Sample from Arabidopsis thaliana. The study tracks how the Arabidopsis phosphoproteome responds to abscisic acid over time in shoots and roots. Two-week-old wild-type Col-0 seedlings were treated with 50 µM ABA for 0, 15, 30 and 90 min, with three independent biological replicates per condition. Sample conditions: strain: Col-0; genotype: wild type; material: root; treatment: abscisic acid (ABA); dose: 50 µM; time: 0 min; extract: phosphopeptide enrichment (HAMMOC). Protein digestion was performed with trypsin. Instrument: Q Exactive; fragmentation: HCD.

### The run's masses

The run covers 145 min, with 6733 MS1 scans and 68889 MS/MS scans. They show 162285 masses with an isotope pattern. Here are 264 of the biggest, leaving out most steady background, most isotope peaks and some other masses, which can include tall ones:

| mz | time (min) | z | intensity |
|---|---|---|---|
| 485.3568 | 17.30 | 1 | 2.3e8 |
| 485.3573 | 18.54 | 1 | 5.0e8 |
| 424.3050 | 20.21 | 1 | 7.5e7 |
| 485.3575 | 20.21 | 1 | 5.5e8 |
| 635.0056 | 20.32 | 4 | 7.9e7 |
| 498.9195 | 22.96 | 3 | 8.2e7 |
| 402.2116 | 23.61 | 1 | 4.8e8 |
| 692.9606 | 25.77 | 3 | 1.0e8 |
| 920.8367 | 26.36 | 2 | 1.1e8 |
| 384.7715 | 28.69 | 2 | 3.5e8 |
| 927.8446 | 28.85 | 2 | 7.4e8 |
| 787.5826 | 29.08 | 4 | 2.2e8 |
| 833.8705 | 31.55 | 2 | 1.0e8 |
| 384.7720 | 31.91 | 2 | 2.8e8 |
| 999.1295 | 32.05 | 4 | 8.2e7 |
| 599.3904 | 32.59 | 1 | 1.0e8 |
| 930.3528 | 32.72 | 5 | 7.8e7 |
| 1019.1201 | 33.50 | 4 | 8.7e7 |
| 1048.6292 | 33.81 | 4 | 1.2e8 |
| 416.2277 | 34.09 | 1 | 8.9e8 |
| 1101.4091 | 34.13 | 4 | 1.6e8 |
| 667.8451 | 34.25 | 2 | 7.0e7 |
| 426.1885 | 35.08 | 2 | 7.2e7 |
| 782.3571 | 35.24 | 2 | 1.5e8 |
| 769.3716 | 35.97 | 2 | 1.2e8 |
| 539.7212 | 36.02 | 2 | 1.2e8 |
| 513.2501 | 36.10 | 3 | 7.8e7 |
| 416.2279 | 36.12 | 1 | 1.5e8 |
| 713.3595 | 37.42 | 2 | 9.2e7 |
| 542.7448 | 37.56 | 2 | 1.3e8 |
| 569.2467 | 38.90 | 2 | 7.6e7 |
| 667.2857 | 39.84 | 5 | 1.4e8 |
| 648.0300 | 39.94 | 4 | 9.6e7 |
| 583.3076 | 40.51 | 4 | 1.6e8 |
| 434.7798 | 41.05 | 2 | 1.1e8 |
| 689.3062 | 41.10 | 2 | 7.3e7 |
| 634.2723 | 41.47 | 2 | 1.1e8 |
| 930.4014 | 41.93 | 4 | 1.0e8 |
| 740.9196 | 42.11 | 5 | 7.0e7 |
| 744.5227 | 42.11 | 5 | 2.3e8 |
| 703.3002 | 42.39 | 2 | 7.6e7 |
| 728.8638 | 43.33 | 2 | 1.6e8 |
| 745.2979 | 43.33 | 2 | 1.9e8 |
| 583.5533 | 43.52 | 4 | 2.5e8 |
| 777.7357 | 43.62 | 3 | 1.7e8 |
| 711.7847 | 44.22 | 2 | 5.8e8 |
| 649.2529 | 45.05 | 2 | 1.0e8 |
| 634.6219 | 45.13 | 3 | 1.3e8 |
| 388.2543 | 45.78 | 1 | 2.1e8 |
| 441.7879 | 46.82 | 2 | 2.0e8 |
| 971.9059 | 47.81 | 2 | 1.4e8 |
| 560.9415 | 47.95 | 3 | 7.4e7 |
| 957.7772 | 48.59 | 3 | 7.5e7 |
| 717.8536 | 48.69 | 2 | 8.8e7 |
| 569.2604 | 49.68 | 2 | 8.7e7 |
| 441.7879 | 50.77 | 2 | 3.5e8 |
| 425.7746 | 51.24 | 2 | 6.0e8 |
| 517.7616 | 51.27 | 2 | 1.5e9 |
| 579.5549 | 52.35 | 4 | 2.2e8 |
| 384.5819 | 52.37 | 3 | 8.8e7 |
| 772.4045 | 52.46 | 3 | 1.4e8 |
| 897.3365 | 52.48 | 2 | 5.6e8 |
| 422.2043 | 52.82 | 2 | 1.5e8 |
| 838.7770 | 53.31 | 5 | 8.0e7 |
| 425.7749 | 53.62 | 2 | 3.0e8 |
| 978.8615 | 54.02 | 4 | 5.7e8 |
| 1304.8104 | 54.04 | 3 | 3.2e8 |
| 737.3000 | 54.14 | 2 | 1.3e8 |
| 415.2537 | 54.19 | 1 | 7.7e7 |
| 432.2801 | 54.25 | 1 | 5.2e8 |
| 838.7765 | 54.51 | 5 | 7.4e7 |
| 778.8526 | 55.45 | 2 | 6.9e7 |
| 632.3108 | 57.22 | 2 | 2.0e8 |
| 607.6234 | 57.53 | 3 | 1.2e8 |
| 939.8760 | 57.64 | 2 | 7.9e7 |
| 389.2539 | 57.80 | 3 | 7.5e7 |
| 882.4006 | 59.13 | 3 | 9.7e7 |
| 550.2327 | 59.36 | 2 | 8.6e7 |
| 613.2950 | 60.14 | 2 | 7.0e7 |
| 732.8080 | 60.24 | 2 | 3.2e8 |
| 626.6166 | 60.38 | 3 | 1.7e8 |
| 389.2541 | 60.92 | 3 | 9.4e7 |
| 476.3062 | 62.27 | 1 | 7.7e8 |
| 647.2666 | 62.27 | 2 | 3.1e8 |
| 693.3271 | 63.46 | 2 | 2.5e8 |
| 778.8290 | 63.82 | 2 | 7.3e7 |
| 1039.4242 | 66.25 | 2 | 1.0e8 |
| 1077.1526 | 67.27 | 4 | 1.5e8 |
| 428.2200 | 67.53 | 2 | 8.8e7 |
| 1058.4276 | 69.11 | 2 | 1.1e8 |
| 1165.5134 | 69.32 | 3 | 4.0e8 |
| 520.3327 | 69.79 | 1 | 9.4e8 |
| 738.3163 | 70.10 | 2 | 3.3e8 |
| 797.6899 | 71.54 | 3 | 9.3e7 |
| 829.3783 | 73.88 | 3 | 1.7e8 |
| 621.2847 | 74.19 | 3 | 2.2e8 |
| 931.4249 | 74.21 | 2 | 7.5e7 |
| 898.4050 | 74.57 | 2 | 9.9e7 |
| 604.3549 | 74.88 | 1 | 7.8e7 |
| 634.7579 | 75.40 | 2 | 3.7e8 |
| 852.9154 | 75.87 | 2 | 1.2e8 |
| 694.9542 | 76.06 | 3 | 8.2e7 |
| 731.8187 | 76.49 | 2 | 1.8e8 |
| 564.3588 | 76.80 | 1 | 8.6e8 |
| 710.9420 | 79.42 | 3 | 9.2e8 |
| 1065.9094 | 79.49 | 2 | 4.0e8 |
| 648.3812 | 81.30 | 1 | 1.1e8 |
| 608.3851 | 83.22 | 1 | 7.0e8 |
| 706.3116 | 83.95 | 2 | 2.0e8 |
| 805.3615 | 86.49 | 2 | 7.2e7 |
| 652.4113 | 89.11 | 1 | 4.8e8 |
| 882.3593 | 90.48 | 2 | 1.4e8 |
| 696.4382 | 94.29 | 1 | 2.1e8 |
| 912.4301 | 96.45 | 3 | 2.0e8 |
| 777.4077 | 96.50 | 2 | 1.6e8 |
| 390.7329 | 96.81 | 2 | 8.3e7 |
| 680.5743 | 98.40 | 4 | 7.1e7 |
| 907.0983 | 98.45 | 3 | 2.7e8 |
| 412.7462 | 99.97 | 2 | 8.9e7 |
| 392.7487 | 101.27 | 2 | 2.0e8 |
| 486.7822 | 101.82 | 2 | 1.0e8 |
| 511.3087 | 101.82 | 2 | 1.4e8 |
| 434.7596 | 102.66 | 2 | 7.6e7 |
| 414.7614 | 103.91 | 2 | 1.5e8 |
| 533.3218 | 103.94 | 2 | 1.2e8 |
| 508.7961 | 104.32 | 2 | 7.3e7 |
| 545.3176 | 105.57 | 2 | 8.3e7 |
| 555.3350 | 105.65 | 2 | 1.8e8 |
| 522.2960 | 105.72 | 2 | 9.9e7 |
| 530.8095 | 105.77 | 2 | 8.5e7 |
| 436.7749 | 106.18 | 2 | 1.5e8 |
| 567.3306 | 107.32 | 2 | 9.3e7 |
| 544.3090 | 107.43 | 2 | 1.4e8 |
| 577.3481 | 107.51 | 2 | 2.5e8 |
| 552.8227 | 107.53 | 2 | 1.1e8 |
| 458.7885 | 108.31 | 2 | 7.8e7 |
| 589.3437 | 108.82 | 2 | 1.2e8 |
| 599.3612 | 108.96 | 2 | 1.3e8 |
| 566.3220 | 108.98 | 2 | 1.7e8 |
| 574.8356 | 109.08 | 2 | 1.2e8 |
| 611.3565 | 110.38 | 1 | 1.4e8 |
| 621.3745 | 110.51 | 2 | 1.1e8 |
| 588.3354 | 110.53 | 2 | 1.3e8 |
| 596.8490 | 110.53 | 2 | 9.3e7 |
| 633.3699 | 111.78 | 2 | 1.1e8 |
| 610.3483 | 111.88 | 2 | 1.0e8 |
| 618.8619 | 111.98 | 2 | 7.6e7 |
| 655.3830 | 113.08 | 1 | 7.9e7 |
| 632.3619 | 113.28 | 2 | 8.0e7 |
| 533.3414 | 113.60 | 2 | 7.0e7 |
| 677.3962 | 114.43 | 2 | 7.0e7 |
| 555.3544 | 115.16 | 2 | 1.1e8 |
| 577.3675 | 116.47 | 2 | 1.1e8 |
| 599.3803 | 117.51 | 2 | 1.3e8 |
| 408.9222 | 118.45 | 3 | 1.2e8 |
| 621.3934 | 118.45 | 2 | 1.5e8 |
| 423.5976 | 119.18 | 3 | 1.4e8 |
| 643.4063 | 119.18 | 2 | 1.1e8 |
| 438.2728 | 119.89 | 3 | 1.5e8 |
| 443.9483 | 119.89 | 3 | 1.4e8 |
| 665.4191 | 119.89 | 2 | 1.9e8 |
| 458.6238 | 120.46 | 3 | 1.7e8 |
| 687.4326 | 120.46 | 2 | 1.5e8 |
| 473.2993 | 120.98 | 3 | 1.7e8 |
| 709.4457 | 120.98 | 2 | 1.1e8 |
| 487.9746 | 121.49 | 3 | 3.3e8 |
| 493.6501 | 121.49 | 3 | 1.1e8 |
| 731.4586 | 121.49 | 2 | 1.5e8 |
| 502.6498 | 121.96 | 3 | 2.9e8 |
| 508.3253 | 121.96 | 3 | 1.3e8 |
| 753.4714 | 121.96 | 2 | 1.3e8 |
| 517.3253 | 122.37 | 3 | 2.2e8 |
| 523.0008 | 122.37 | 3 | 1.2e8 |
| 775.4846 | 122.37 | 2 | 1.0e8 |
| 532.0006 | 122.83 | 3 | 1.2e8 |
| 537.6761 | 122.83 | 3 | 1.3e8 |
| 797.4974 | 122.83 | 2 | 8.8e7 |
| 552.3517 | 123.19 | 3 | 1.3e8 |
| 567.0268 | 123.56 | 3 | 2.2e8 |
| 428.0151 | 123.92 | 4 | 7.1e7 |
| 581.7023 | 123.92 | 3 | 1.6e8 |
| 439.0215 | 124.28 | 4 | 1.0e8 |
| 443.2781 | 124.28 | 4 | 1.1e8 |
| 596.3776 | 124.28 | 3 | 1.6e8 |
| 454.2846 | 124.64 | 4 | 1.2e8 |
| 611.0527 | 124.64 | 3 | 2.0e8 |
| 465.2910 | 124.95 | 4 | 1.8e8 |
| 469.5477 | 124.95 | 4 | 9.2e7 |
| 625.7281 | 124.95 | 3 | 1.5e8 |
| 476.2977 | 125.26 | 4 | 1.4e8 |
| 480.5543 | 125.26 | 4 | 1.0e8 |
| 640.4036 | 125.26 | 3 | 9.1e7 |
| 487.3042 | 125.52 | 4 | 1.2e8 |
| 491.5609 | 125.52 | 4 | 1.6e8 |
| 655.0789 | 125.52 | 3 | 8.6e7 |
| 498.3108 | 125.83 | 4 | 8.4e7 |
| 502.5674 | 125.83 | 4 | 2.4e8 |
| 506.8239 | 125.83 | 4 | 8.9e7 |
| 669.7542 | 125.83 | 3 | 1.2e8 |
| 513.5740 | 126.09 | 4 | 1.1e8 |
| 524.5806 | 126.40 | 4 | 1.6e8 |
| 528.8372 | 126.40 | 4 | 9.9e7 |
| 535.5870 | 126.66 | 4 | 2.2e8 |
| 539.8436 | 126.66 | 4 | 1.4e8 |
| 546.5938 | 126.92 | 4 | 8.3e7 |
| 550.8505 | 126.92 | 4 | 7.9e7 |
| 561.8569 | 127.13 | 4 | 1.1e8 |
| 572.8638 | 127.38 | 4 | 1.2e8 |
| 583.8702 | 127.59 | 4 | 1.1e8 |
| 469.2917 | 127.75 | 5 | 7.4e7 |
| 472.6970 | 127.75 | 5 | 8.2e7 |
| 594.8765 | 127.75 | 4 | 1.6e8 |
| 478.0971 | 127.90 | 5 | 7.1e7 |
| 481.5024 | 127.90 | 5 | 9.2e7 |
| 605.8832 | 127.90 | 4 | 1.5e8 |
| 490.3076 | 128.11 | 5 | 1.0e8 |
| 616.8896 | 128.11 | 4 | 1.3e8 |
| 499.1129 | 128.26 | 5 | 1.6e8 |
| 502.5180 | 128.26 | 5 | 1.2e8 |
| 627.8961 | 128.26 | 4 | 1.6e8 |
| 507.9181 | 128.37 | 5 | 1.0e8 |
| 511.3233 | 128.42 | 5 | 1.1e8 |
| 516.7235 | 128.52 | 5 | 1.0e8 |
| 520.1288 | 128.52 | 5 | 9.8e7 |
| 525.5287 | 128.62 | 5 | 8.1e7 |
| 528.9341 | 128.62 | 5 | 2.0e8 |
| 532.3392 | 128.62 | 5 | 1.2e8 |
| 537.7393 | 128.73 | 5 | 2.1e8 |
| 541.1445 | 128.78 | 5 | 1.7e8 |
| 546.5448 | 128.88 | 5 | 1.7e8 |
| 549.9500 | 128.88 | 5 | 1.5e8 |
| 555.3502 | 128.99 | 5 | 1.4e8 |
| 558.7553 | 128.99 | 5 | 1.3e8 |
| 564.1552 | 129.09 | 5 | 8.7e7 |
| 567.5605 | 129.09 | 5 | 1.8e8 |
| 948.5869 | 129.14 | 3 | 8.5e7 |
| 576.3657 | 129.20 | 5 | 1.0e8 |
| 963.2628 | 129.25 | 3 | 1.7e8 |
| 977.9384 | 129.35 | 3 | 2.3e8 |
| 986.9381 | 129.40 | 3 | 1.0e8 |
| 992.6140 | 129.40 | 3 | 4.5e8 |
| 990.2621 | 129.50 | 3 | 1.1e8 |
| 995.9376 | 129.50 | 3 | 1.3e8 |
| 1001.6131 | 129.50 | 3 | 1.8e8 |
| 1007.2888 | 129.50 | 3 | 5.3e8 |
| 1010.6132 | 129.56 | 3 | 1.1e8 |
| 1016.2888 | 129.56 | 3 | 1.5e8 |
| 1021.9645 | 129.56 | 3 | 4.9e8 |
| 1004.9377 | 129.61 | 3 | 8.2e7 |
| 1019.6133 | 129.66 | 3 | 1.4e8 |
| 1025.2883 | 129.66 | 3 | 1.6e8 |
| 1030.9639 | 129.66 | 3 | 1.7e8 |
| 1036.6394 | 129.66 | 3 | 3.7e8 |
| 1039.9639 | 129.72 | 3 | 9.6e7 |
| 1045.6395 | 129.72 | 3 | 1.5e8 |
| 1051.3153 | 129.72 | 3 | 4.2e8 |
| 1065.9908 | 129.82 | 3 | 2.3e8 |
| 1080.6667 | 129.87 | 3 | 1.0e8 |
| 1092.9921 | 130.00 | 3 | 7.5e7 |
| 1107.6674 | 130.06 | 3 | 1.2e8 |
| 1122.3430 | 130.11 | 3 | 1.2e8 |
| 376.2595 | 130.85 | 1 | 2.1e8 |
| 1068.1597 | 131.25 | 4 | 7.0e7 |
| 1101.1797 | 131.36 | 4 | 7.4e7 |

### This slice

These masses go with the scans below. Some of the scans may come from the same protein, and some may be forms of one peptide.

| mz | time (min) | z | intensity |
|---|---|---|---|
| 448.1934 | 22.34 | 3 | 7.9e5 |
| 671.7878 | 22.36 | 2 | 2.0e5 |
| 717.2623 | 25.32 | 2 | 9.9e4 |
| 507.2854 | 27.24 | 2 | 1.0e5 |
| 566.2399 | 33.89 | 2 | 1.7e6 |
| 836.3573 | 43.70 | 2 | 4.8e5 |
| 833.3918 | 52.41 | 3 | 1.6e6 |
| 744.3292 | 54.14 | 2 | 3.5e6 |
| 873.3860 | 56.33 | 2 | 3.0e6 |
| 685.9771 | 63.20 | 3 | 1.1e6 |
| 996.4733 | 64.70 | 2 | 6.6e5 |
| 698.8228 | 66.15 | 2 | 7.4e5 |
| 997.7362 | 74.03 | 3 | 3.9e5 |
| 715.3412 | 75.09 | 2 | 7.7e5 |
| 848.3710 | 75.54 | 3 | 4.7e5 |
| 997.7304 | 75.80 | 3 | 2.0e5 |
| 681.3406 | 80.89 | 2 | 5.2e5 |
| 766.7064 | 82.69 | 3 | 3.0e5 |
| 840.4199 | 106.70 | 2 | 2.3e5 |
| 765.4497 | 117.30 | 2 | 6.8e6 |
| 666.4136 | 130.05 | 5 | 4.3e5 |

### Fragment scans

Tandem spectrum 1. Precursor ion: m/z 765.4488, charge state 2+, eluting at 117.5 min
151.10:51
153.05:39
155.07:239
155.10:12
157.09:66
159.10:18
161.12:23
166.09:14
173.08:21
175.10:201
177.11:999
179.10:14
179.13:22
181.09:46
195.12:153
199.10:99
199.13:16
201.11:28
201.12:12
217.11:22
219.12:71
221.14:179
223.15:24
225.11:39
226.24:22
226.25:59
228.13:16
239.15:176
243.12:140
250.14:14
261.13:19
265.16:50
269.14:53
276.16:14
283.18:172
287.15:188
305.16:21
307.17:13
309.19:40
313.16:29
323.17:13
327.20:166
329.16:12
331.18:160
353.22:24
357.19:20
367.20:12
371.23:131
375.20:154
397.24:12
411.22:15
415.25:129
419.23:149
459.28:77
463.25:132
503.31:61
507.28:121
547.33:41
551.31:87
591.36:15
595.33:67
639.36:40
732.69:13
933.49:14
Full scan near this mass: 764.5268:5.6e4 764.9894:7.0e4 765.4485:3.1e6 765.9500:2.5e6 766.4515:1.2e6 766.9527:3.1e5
Best candidate: unassigned

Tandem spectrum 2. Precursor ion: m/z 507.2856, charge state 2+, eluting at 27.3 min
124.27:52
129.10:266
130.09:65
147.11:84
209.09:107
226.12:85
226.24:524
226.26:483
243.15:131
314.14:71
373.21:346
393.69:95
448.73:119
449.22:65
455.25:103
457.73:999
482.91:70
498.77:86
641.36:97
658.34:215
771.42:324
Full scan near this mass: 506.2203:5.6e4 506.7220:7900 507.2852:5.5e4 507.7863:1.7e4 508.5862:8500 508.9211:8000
Best candidate: NKLGLDPEK - 85%; alternatively something else - 15%
Annotation: {"y1": 147.11, "y3": 373.21, "y6": 658.34, "y7": 771.42, "b2": 243.15, "b6": 641.36, "y1-H2O": 129.10, "y1-NH3": 130.09, "b2-NH3": 226.12, "prec-NH3++": 498.77}

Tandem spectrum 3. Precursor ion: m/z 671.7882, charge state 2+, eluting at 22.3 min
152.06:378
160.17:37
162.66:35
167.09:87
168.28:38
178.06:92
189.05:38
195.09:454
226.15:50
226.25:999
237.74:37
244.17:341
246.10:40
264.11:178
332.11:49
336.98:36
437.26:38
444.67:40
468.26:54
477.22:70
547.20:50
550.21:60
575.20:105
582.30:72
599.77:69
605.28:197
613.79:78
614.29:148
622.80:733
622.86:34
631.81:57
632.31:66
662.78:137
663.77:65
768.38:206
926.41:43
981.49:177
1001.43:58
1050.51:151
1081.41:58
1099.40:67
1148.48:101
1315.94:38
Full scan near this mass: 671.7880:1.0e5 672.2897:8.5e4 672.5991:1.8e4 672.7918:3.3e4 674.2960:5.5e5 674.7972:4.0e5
Best candidate: GHS[Phospho]NVWNSHPK - 99%
Annotation: {"y2": 244.17, "y4": 468.26, "y5": 582.30, "y6": 768.38, "y8": 981.49, "y9": 1148.48, "b2": 195.09, "b5": 575.20, "b9": 1099.40, "b9++": 550.21, "y2-H2O": 226.15, "y9-H3PO4": 1050.51, "b3-H3PO4": 264.11, "b5-H3PO4": 477.22, "b9-H3PO4": 1001.43, "b9-H2O": 1081.41, "a2": 167.09, "a5": 547.20, "prec-H3PO4++": 622.80, "prec-H2O++": 662.78}

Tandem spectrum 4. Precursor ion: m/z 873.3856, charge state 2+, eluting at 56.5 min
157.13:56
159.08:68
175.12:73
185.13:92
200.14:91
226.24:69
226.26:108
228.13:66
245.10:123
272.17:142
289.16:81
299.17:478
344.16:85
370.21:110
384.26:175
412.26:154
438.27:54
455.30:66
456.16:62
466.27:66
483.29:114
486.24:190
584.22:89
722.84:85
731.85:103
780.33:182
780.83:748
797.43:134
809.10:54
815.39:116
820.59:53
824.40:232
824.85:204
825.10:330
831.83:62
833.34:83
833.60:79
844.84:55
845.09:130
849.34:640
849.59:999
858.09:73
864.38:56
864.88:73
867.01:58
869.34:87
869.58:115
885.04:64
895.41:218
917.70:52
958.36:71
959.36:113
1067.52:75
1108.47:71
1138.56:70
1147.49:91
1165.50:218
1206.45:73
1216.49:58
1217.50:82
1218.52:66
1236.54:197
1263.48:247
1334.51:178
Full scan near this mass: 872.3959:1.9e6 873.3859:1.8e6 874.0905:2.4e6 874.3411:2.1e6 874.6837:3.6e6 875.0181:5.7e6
Best candidate: LANIAGGSS[Phospho]PTIQS[Phospho]NR - 85%; alternatively LANIAGGS[Phospho]SPTIQS[Phospho]NR - 10%
Localization is not certain.
Annotation, assuming the first: {"y1": 175.12, "y2": 289.16, "y3": 456.16, "y4": 584.22, "y7": 895.41, "y10": 1206.45, "y11": 1263.48, "y12": 1334.51, "b2": 185.13, "b3": 299.17, "b4": 412.26, "b5": 483.29, "y4-H3PO4": 486.24, "y6-H2O": 780.33, "y7-H3PO4": 797.43, "y10-H3PO4": 1108.47, "y11-H3PO4": 1165.50, "y12-H3PO4": 1236.54, "b5-NH3": 466.27, "a2": 157.13, "a4": 384.26, "a5": 455.30, "prec-H3PO4++": 824.40, "prec-H2O++": 864.38, "prec-NH3++": 864.88, "internal ANIA": 370.21}

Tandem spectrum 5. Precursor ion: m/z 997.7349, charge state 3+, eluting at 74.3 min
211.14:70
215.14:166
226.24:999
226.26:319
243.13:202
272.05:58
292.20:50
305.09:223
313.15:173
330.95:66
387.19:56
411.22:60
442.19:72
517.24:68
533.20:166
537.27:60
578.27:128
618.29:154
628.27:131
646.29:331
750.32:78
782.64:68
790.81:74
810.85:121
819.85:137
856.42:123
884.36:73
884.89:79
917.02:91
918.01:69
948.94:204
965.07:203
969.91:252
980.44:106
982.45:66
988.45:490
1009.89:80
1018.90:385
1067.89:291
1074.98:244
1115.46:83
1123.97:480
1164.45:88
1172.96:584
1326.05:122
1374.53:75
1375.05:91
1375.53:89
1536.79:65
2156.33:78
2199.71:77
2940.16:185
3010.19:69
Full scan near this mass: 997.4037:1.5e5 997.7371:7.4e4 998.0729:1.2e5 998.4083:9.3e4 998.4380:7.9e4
Best candidate: IESGC[Carbamidomethyl]VPLPAYGS[Phospho]PEGS[Phospho]NGHAGDEGASSK at M+1 - 40%; alternatively IESGC[Carbamidomethyl]VPLPAY[Phospho]GS[Phospho]PEGSNGHAGDEGASSK at M+1 - 10%; alternatively something else - 50%
Localization is not certain.
Annotation, assuming the first: {"y6": 578.27, "y8": 750.32, "y21++": 1067.89, "y23++": 1172.96, "y27++": 1374.53, "b2": 243.13, "b4": 387.19, "b6": 646.29, "b8": 856.42, "y21-H3PO4++": 1018.90, "y23-H3PO4++": 1123.97, "y23-NH3++": 1164.45, "b6-H2O": 628.27, "a2": 215.14, "a6": 618.29, "internal SGC[Carbamidomethyl]": 305.09}

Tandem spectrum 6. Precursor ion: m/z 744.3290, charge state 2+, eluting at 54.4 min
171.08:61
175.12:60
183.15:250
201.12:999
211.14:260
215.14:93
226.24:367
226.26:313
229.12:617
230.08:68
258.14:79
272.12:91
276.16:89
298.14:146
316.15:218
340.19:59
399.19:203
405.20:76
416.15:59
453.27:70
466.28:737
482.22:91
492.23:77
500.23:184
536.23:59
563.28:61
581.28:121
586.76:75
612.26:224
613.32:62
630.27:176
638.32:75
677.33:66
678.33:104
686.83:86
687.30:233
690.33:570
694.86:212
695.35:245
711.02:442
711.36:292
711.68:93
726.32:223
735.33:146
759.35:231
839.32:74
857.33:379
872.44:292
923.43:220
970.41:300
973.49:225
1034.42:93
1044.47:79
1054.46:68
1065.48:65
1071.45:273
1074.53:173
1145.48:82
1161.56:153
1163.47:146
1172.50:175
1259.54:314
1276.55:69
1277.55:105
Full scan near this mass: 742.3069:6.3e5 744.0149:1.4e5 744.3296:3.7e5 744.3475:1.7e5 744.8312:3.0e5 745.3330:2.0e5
Best candidate: DLSTTLS[Phospho]PTSEEK - 99%
Annotation: {"y2": 276.16, "y3": 405.20, "y4": 492.23, "y6": 690.33, "y7": 857.33, "y8": 970.41, "y9": 1071.45, "y9++": 536.23, "y10": 1172.50, "y10++": 586.76, "y11": 1259.54, "y11++": 630.27, "b2": 229.12, "b3": 316.15, "y2-H2O": 258.14, "y7-H3PO4": 759.35, "y7-H2O": 839.32, "y8-H3PO4": 872.44, "y9-H3PO4": 973.49, "y10-H3PO4": 1074.53, "y11-H3PO4": 1161.56, "y11-H3PO4++": 581.28, "b3-H2O": 298.14, "b4-H2O": 399.19, "b5-H2O": 500.23, "b6-H2O": 613.32, "a2": 201.12, "prec-H2O++": 735.33, "internal TL": 215.14}

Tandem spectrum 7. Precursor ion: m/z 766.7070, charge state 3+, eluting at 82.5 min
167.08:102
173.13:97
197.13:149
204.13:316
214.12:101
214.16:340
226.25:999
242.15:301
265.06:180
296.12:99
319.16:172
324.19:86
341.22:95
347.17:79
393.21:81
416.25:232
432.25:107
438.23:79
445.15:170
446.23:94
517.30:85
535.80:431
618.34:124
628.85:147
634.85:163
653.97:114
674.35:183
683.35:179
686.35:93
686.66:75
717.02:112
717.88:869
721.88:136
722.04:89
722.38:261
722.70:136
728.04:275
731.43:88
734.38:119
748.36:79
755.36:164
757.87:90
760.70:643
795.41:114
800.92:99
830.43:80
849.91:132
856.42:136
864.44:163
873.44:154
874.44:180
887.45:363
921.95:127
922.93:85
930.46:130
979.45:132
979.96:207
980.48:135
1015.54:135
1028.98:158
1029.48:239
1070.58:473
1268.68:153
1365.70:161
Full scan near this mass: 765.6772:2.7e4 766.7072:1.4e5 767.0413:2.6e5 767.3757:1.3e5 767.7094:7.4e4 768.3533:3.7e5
Best candidate: QLVNSS[Phospho]FADLQKPQTELDGK - 50%; alternatively QLVNS[Phospho]SFADLQKPQTELDGK - 50%
Localization is not certain.
Annotation, assuming the first: {"y2": 204.13, "y3": 319.16, "y4": 432.25, "y8": 887.45, "y9": 1015.54, "y11++": 628.85, "y13++": 721.88, "y14++": 795.41, "y17++": 979.45, "y18++": 1028.98, "b2": 242.15, "b3": 341.22, "y16-H3PO4++": 873.44, "y17-H3PO4++": 930.46, "b3-NH3": 324.19, "b4-NH3": 438.23, "a2": 214.16, "prec-H2O+++": 760.70, "y17++ isotope": 979.96, "y18++ isotope": 1029.48}

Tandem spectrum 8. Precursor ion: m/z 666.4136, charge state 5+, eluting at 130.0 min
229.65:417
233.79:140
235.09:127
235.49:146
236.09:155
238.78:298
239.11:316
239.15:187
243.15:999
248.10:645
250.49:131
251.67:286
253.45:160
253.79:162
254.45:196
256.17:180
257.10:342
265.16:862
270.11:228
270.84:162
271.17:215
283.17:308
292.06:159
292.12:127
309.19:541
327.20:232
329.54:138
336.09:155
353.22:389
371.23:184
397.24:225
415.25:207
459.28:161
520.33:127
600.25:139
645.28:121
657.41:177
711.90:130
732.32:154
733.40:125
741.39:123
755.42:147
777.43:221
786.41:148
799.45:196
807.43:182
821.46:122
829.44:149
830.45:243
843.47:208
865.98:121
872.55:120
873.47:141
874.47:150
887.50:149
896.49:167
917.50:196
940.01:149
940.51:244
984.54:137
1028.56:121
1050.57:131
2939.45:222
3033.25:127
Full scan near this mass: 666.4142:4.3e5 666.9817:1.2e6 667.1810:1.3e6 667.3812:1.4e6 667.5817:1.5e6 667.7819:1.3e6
Best candidate: none found

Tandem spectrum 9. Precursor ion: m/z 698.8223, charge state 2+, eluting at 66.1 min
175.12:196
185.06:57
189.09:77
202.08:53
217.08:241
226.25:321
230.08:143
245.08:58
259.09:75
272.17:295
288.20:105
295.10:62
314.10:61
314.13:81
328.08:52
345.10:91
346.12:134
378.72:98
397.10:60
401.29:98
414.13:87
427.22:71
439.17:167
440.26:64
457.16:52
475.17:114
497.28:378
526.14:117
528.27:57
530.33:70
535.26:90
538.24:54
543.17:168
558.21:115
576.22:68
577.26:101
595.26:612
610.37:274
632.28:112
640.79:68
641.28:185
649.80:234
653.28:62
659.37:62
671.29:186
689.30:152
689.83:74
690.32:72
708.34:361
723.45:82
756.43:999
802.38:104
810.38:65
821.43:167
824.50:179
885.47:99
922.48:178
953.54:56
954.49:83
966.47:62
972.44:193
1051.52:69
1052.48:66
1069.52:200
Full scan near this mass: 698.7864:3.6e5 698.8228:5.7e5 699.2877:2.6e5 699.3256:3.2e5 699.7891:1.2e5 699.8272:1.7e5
Best candidate: TDEETLIGVS[Phospho]PR - 99%
Annotation: {"y1": 175.12, "y2": 272.17, "y3": 439.17, "y4": 538.24, "y5": 595.26, "y6": 708.34, "y7": 821.43, "y8": 922.48, "y9": 1051.52, "b2": 217.08, "b3": 346.12, "b4": 475.17, "b5": 576.22, "b6": 689.30, "b7": 802.38, "y4-H3PO4": 440.26, "y5-H3PO4": 497.28, "y6-H3PO4": 610.37, "y7-H3PO4": 723.45, "y8-H3PO4": 824.50, "y9-H3PO4": 953.54, "b4-H2O": 457.16, "b5-H2O": 558.21, "b6-H2O": 671.29, "a2": 189.09, "internal DE": 245.08, "internal EE": 259.09}

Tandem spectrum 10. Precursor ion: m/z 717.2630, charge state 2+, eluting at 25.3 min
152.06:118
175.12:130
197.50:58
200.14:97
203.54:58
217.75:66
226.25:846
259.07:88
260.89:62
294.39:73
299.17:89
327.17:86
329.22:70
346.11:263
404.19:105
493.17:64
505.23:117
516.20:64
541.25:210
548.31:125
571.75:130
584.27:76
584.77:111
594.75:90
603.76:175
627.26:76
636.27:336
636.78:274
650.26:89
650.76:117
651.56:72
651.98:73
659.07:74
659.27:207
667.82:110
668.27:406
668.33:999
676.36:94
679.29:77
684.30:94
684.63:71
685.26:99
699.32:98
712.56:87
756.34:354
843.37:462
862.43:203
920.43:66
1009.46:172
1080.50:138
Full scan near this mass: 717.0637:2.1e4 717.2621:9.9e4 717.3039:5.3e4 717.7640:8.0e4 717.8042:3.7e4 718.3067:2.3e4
Best candidate: [Acetyl]-SM[Oxidation]S[Phospho]FSGGTHNDR - 80%; alternatively [Acetyl]-S[Phospho]M[Oxidation]SFSGGTHNDR - 20%
Localization is not certain.
Annotation, assuming the first: {"y1": 175.12, "y3": 404.19, "y4": 541.25, "y6": 699.32, "y7": 756.34, "y8": 843.37, "y11-H3PO4++": 603.76, "b2-H2O": 259.07, "b3-H3PO4": 346.11, "b4-H3PO4": 493.17, "prec-CH4SO++": 685.26}

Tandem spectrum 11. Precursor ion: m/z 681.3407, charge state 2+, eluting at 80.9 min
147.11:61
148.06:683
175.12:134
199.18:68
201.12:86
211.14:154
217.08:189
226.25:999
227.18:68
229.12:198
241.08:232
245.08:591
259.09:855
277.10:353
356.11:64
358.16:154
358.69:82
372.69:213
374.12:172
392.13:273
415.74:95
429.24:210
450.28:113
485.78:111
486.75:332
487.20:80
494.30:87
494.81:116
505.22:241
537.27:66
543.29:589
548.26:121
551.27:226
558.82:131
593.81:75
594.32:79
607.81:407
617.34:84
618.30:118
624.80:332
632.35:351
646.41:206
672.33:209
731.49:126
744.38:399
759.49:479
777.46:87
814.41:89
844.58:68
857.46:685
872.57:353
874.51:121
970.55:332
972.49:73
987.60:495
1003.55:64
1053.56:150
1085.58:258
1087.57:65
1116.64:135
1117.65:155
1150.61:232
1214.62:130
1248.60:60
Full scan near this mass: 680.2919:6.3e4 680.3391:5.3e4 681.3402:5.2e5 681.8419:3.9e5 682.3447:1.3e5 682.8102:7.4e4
Best candidate: IPT[Phospho]RPVILDEE - 99%
Annotation: {"y1": 148.06, "y2": 277.10, "y3": 392.13, "y4": 505.22, "y5": 618.30, "y7": 814.41, "y10++": 624.80, "b2": 211.14, "b4": 548.26, "b6": 744.38, "b6++": 372.69, "b7": 857.46, "b7++": 429.24, "b8": 970.55, "b8++": 485.78, "b9": 1085.58, "b9++": 543.29, "b10": 1214.62, "b10++": 607.81, "y2-H2O": 259.09, "y3-H2O": 374.12, "y4-H2O": 487.20, "y9-H3PO4": 1053.56, "y10-H3PO4": 1150.61, "b4-H3PO4": 450.28, "b6-H3PO4": 646.41, "b7-H3PO4": 759.49, "b8-H3PO4": 872.57, "b9-H3PO4": 987.60, "b9-H3PO4++": 494.30, "b10-H3PO4": 1116.64, "b10-H3PO4++": 558.82, "prec-H3PO4++": 632.35, "prec-H2O++": 672.33, "internal IL-CO": 199.18, "internal LD-CO": 201.12, "internal DE-CO": 217.08, "internal IL": 227.18, "internal LD": 229.12, "internal DE": 245.08, "internal LDE": 358.16, "b10-H3PO4 isotope": 1117.65}

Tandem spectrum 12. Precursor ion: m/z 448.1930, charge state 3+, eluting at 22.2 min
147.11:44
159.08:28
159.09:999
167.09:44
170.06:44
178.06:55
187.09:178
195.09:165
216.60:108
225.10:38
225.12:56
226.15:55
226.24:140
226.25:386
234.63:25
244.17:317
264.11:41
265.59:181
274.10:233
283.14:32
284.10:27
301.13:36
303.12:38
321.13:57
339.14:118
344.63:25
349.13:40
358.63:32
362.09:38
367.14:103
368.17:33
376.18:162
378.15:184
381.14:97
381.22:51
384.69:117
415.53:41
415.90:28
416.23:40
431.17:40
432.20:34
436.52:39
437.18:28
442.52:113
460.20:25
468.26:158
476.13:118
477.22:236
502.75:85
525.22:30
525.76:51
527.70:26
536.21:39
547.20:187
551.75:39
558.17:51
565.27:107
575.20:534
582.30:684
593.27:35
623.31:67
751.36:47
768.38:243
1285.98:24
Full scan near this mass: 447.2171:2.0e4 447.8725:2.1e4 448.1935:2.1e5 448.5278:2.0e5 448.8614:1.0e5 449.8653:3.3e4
Same neutral mass as scan 3, at another charge and at about the same time. The peaks in common include scan 3's b2, b5, y2, y4, y5 and y6.
Best candidate: GHS[Phospho]NVWNSHPK - 99%
Annotation: {"y1": 147.11, "y2": 244.17, "y3": 381.22, "y4": 468.26, "y4++": 234.63, "y5": 582.30, "y6": 768.38, "y6++": 384.69, "b2": 195.09, "b3": 362.09, "b4": 476.13, "b5": 575.20, "b6++": 381.14, "y2-H2O": 226.15, "y5-NH3": 565.27, "y5-NH3++": 283.14, "y6-NH3": 751.36, "y6-NH3++": 376.18, "y9-H3PO4++": 525.76, "b3-H3PO4": 264.11, "b4-H3PO4": 378.15, "b5-H3PO4": 477.22, "b5-NH3": 558.17, "a2": 167.09, "a5": 547.20, "prec-H3PO4+++": 415.53, "prec-NH3+++": 442.52, "internal SH": 225.10, "internal WN": 301.13, "internal NSH-H2O": 321.13, "internal NSH": 339.14, "internal WNSH": 525.22, "Imm-W": 159.09}

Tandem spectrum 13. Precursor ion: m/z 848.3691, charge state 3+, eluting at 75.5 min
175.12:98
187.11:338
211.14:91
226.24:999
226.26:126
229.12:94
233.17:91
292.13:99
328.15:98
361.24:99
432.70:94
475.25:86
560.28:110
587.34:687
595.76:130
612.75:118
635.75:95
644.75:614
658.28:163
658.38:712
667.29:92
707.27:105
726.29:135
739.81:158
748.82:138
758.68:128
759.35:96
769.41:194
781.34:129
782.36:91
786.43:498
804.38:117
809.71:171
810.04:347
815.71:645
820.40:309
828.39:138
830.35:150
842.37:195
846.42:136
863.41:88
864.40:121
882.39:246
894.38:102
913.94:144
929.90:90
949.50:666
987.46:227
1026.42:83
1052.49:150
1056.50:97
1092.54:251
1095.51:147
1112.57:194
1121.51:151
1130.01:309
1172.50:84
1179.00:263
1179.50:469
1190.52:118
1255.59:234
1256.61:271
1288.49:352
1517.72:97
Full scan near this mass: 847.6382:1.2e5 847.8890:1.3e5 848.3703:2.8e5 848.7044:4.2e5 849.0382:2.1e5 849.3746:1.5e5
Best candidate: SVS[Phospho]SEFTAHSSSGSYYQAPETLK - 70%; alternatively SVSS[Phospho]EFTAHSSSGSYYQAPETLK - 30%
Localization is not certain.
Annotation, assuming the first: {"y3": 361.24, "y5": 587.34, "y6": 658.38, "y7": 786.43, "y8": 949.50, "y8++": 475.25, "y9": 1112.57, "y11": 1256.61, "y14": 1517.72, "y16++": 863.41, "y17++": 913.94, "y18++": 987.46, "y20++": 1095.51, "y21++": 1179.00, "b2": 187.11, "y7-NH3": 769.41, "y21-H3PO4++": 1130.01, "b14-H3PO4++": 667.29, "b14-H2O++": 707.27, "b15-H3PO4++": 748.82, "b16-H3PO4++": 830.35, "b17-H3PO4++": 894.38, "b18-H3PO4++": 929.90, "prec-H3PO4+++": 815.71, "prec-H2O+++": 842.37, "internal YQ": 292.13, "internal PET": 328.15, "y21++ isotope": 1179.50}

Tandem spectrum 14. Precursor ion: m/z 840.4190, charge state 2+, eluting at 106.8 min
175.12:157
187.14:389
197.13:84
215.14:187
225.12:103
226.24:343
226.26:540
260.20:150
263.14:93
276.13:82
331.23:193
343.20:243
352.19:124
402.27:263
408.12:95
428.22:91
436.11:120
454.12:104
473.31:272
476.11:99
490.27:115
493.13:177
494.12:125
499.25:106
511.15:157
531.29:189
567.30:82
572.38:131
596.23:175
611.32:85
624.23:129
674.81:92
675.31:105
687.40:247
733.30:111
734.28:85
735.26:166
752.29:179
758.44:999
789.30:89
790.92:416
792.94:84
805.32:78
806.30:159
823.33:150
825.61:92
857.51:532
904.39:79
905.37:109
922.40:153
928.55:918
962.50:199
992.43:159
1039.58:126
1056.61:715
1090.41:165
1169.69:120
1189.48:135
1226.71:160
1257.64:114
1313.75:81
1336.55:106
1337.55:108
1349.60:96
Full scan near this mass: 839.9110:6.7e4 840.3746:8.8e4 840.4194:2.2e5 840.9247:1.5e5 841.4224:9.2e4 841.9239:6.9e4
Best candidate: QC[Trioxidation]SSGLQAVADVAAAIK - 85%; alternatively something else - 15%
Annotation: {"y2": 260.20, "y3": 331.23, "y4": 402.27, "y5": 473.31, "y6": 572.38, "y7": 687.40, "y8": 758.44, "y9": 857.51, "y10": 928.55, "y11": 1056.61, "y12": 1169.69, "y13": 1226.71, "y14": 1313.75, "b4": 454.12, "b5": 511.15, "b6": 624.23, "b7": 752.29, "b8": 823.33, "b9": 922.40, "b14": 1349.60, "y11-NH3": 1039.58, "b4-H2O": 436.11, "b5-H2O": 493.13, "b5-NH3": 494.12, "b7-H2O": 734.28, "b7-NH3": 735.26, "b8-H2O": 805.32, "b8-NH3": 806.30, "b9-H2O": 904.39, "b9-NH3": 905.37, "a6": 596.23}

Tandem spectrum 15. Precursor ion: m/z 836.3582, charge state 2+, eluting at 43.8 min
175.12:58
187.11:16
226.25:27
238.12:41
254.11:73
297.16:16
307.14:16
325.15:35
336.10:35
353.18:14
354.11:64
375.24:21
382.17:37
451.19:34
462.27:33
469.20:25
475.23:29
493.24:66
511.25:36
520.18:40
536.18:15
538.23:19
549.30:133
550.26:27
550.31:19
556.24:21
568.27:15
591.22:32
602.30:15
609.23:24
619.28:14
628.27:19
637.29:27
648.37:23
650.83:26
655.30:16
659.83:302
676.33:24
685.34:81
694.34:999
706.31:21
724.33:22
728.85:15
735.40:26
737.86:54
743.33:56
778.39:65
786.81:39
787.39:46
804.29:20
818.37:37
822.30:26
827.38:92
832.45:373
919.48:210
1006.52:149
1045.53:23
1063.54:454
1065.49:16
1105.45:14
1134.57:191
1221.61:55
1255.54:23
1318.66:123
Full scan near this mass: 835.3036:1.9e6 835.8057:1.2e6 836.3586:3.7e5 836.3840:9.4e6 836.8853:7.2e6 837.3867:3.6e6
Best candidate: no confident match

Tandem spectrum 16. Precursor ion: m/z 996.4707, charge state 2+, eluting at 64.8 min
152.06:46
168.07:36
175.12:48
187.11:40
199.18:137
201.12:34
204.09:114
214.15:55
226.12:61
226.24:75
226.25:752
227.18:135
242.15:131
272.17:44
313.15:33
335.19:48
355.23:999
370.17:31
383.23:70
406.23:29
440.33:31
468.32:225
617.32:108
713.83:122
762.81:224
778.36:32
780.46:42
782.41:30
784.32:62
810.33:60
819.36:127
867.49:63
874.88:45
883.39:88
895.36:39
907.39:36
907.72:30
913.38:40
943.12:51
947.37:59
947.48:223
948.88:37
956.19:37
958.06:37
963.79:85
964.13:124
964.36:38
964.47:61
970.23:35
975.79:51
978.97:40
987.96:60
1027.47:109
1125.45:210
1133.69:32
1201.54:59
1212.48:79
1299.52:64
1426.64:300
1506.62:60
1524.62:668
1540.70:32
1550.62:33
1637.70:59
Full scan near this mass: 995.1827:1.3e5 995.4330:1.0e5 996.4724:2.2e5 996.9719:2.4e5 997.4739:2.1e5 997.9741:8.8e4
Best candidate: IIQLPQSSPDES[Phospho]PNASTK - 99%
Annotation: {"y3": 335.19, "y4": 406.23, "y6": 617.32, "y7": 784.32, "y10": 1125.45, "y11": 1212.48, "y12": 1299.52, "y14": 1524.62, "y14++": 762.81, "y15": 1637.70, "y15++": 819.36, "y16++": 883.39, "b2": 227.18, "b3": 355.23, "b4": 468.32, "b7": 780.46, "b8": 867.49, "y8-H2O": 895.36, "y10-H3PO4": 1027.47, "y12-H3PO4": 1201.54, "y14-H3PO4": 1426.64, "y14-H2O": 1506.62, "y14-H3PO4++": 713.83, "a2": 199.18, "prec-H3PO4++": 947.48, "prec-NH3++": 987.96, "internal IQ-CO": 214.15, "internal PQ": 226.12, "internal IQ": 242.15, "internal PQS": 313.15, "internal PNAS": 370.17}

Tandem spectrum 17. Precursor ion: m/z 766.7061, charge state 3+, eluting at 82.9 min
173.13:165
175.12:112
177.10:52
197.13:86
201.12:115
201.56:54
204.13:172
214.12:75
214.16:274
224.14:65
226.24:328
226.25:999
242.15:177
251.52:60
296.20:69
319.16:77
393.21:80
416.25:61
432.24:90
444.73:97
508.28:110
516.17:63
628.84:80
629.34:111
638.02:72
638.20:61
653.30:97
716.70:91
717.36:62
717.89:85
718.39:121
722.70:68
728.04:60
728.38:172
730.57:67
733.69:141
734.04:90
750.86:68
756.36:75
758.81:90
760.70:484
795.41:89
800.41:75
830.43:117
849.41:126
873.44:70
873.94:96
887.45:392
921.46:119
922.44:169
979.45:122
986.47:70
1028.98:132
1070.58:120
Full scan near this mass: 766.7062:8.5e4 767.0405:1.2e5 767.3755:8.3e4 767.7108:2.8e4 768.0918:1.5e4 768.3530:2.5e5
Best candidate: QLVNSS[Phospho]FADLQKPQTELDGK - 50%; alternatively QLVNS[Phospho]SFADLQKPQTELDGK - 45%
Localization is not certain.
Annotation, assuming the first: {"y2": 204.13, "y3": 319.16, "y4": 432.24, "y8": 887.45, "y9++": 508.28, "y11++": 628.84, "y14++": 795.41, "y16++": 922.44, "y17++": 979.45, "y17+++": 653.30, "y18++": 1028.98, "b2": 242.15, "y16-H3PO4++": 873.44, "b2-H2O": 224.14, "a2": 214.16, "prec-H3PO4+++": 734.04, "prec-H2O+++": 760.70, "y11++ isotope": 629.34, "y16-H3PO4++ isotope": 873.94}

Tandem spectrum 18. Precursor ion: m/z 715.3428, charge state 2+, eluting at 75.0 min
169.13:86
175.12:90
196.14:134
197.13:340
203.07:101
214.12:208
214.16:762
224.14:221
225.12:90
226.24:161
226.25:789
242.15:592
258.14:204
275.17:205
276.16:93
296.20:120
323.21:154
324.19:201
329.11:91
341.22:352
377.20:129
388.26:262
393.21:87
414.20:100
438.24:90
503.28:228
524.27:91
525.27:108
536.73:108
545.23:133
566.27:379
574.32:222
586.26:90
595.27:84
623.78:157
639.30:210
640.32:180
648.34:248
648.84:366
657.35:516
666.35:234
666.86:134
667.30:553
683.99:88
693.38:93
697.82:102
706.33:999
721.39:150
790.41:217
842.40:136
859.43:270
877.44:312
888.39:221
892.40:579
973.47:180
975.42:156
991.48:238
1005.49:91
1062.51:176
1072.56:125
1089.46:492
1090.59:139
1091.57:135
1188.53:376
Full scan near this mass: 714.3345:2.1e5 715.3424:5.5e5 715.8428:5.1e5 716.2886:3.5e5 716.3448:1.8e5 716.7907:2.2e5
Best candidate: QLVNSS[Phospho]FADLQK - 99%
Annotation: {"y2": 275.17, "y3": 388.26, "y4": 503.28, "y5": 574.32, "y6": 721.39, "y7": 888.39, "y8": 975.42, "y9": 1089.46, "y9++": 545.23, "y10": 1188.53, "b2": 242.15, "b3": 341.22, "y2-NH3": 258.14, "y7-H3PO4": 790.41, "y8-H3PO4": 877.44, "y9-H3PO4": 991.48, "y10-NH3++": 586.26, "b2-H2O": 224.14, "b2-NH3": 225.12, "b3-H2O": 323.21, "b3-NH3": 324.19, "b4-NH3": 438.24, "b5-NH3": 525.27, "a2": 214.16, "prec-H3PO4++": 666.35, "prec-H2O++": 706.33, "internal VN": 214.12}

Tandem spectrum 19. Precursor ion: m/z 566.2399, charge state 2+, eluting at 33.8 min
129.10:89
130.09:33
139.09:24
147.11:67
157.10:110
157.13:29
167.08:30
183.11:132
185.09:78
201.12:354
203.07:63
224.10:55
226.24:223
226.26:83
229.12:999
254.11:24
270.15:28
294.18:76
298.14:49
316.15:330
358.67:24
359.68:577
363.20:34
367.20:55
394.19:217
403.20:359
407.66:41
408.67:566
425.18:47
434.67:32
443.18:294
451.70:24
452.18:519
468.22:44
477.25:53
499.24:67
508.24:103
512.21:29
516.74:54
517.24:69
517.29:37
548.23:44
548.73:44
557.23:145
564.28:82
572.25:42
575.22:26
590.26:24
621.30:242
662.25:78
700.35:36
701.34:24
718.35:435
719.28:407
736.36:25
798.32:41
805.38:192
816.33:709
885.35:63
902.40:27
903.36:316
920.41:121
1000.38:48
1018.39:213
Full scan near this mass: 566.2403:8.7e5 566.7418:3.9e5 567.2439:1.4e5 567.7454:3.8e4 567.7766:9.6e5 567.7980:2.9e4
Best candidate: LDSPGSNS[Phospho]FK - 98%
Annotation: {"y1": 147.11, "y2": 294.18, "y4": 575.22, "y5": 662.25, "y6": 719.28, "y7": 816.33, "y7++": 408.67, "y8": 903.36, "y8++": 452.18, "y9": 1018.39, "b2": 229.12, "b3": 316.15, "y1-H2O": 129.10, "y1-NH3": 130.09, "y3-H3PO4": 363.20, "y4-H3PO4": 477.25, "y5-H3PO4": 564.28, "y6-H3PO4": 621.30, "y7-H3PO4": 718.35, "y7-H2O": 798.32, "y7-H3PO4++": 359.68, "y8-H3PO4": 805.38, "y8-H2O": 885.35, "y8-H3PO4++": 403.20, "y8-H2O++": 443.18, "y9-H3PO4": 920.41, "y9-H2O": 1000.38, "b3-H2O": 298.14, "a2": 201.12, "prec-H2O++": 557.23, "internal SP-CO": 157.10, "internal SP-H2O": 167.08, "internal SP": 185.09, "internal DS": 203.07}

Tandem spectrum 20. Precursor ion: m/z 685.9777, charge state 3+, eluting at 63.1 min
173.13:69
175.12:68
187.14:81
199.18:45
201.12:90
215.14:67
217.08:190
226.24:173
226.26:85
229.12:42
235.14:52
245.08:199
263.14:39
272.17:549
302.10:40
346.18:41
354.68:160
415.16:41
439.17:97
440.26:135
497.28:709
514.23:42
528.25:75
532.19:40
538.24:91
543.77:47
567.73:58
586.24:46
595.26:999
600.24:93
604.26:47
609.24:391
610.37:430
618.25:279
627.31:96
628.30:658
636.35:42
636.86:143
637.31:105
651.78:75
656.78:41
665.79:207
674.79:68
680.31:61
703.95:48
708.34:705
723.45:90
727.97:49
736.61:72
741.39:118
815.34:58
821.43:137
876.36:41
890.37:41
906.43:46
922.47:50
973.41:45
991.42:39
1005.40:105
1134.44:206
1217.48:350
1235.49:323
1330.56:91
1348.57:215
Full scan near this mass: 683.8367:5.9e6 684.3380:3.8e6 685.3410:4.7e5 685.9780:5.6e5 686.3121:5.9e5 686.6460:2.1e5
Relative to scan 9, the neutral mass is about 659.28 Da heavier. Shared peaks include scan 9's y1, y2, y3, y4, y5, y6, y7 and y8. Moved by the same mass: that scan's b2 to 876.36 (b8 here), b3 to 1005.40 (b9 here), b4 to 1134.44 (b10 here), b5 to 1235.49 (b11 here), b6 to 1348.57 (b12 here).
Best candidate: DEGTEKTDEETLIGVS[Phospho]PR - 99%
Annotation: {"y1": 175.12, "y2": 272.17, "y3": 439.17, "y4": 538.24, "y5": 595.26, "y6": 708.34, "y6++": 354.68, "y7": 821.43, "y8": 922.47, "y16++": 906.43, "b2": 245.08, "b3": 302.10, "b5": 532.19, "b8": 876.36, "b9": 1005.40, "b10": 1134.44, "b10++": 567.73, "b11": 1235.49, "b11++": 618.25, "b12": 1348.57, "b12++": 674.79, "y4-H3PO4": 440.26, "y5-H3PO4": 497.28, "y6-H3PO4": 610.37, "y7-H3PO4": 723.45, "b11-H2O": 1217.48, "b11-H2O++": 609.24, "b12-H2O": 1330.56, "b12-H2O++": 665.79, "a2": 217.08, "internal TL-CO": 187.14, "internal TL": 215.14}

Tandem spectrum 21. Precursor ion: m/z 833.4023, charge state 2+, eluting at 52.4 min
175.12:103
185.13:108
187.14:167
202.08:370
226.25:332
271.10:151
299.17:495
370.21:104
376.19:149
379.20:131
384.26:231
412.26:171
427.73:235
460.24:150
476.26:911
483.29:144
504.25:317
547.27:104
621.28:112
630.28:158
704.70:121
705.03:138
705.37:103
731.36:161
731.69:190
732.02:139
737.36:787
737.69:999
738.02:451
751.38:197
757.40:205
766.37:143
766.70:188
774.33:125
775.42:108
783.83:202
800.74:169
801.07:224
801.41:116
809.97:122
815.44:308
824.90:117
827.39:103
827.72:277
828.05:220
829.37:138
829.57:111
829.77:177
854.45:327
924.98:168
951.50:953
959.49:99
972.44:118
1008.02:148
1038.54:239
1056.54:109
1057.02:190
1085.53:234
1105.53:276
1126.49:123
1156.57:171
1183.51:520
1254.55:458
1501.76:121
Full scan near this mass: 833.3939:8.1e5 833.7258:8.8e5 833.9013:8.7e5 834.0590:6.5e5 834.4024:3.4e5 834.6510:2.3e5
Relative to scan 4, this peptide measures about 79.97 Da lighter. Shared peaks include scan 4's b2, b3, b4, b5 and y1. Moved by the same mass: scan 4's y3 to 376.19, y4 to 504.25, y7 to 815.44, y10 to 1126.49, y11 to 1183.51.
Best candidate: LANIAGGSS[Phospho]PTIQSNR - 80%; alternatively LANIAGGS[Phospho]SPTIQSNR - 15%
Localization is not certain.
Annotation, assuming the first: {"y1": 175.12, "y3": 376.19, "y4": 504.25, "y7": 815.44, "y10": 1126.49, "y11": 1183.51, "y12": 1254.55, "b2": 185.13, "b3": 299.17, "b4": 412.26, "b5": 483.29, "y11-H3PO4": 1085.53, "y12-H3PO4": 1156.57, "a4": 384.26, "internal GGS": 202.08, "internal ANIA": 370.21}

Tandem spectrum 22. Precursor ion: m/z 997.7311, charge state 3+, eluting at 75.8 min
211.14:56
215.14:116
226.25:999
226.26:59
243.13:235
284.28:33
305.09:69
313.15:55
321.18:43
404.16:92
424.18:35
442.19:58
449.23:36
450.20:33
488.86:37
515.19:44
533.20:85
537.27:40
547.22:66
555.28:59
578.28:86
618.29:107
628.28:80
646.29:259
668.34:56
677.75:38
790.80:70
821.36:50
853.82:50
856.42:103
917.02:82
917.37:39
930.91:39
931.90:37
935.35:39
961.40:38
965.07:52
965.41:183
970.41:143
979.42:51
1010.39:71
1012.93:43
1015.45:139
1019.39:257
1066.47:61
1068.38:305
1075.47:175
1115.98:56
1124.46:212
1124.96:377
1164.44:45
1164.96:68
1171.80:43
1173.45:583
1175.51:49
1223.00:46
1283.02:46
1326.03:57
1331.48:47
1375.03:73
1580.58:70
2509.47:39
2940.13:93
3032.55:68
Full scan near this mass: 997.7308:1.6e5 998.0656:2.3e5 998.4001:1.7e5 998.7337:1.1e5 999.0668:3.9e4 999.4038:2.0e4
Best candidate: IESGC[Carbamidomethyl]VPLPAY[Phospho]GS[Phospho]PEGSN[Deamidated]GHAGDEGASSK - 90%
Annotation: {"y3": 321.18, "y5": 449.23, "y6": 578.28, "y9": 821.36, "y11": 1015.45, "y21++": 1068.38, "y23++": 1173.45, "y27++": 1375.03, "y27+++": 917.02, "b2": 243.13, "b5": 547.22, "b6": 646.29, "b8": 856.42, "y18-H2O++": 853.82, "y19-H3PO4++": 935.35, "y21-H3PO4++": 1019.39, "y23-H3PO4++": 1124.46, "y23-H2O++": 1164.44, "y27-H3PO4++": 1326.03, "b6-H2O": 628.28, "a2": 215.14, "a6": 618.29, "prec-H3PO4+++": 965.07, "internal PL": 211.14, "internal SGC[Carbamidomethyl]": 305.09, "internal SGC[Carbamidomethyl]V": 404.16, "y23-H3PO4++ isotope": 1124.96}

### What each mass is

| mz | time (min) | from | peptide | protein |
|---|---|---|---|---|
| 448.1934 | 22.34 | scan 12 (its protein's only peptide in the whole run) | GHS[Phospho]NVWNSHPK | RPS29A (rests on one peptide) |
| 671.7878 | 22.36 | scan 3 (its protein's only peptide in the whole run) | GHS[Phospho]NVWNSHPK | RPS29A (rests on one peptide) |
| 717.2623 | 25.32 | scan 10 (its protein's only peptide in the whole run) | [Acetyl]-SM[Oxidation]S[Phospho]FSGGTHNDR (site uncertain) | RBOHI (rests on one peptide) |
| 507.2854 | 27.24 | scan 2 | NKLGLDPEK | PED1 |
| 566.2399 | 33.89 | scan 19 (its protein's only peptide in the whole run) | LDSPGSNS[Phospho]FK | DNA-directed RNA polymerase II protein (A0A178UT43) (rests on one peptide) |
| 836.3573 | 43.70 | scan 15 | unknown | - |
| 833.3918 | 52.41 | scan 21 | LANIAGGSS[Phospho]PTIQSNR (site uncertain) | ZAR1 |
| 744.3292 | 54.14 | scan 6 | DLSTTLS[Phospho]PTSEEK | Protein CHUP1, chloroplastic (A0A5S9WP59) |
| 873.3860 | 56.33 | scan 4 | LANIAGGSS[Phospho]PTIQS[Phospho]NR (site uncertain) | ZAR1 |
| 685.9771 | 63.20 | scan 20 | DEGTEKTDEETLIGVS[Phospho]PR | Protein CHUP1, chloroplastic (A0A5S9WP59) |
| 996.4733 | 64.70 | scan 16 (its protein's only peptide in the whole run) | IIQLPQSSPDES[Phospho]PNASTK | DSE1 (rests on one peptide) |
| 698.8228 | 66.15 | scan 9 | TDEETLIGVS[Phospho]PR | Protein CHUP1, chloroplastic (A0A5S9WP59) |
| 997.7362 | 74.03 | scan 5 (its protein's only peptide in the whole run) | IESGC[Carbamidomethyl]VPLPAYGS[Phospho]PEGS[Phospho]NGHAGDEGASSK at M+1 (only a guess) | SRM1, if the peptide is right (rests on one peptide) |
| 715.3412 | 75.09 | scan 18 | QLVNSS[Phospho]FADLQK | P5CSA (or a close relative) |
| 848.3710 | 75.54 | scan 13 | SVS[Phospho]SEFTAHSSSGSYYQAPETLK (site uncertain) | ZAR1 |
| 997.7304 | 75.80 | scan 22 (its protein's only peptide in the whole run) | IESGC[Carbamidomethyl]VPLPAY[Phospho]GS[Phospho]PEGSN[Deamidated]GHAGDEGASSK | SRM1 (rests on one peptide) |
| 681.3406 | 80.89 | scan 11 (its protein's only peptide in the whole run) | IPT[Phospho]RPVILDEE | tRNA-dihydrouridine synthase (Q9FI41) (rests on one peptide) |
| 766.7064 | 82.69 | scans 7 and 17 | QLVNSS[Phospho]FADLQKPQTELDGK (site uncertain) | P5CSA |
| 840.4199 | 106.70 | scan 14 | QC[Trioxidation]SSGLQAVADVAAAIK | PED1 (or a close relative) |
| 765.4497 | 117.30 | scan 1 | unknown | - |
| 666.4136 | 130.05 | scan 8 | unknown | - |

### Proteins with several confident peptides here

- Scans 2 and 14: 2 peptides of 3-ketoacyl-CoA thiolase 2, peroxisomal (PED1, Q56WD9). These scans cover residues 137-153 and 373-381 of its 462 residues. 1 of the peptides could also come from a close relative.
- Scans 4, 13 and 21: 2 peptides of Receptor protein kinase-like protein ZAR1 (ZAR1, Q9ZU46). These scans cover residues 556-571 and 589-611 of its 716 residues.
- Scans 6, 9 and 20: 3 peptides of Protein CHUP1, chloroplastic (At1g52080, A0A5S9WP59). These scans cover residues 68-85 and 384-396 of its 573 residues.
- Scans 7, 17 and 18: 2 peptides of Delta-1-pyrroline-5-carboxylate synthase A (P5CSA, P54887). These scans cover residues 74-93 of its 717 residues. 1 of the peptides could also come from a close relative.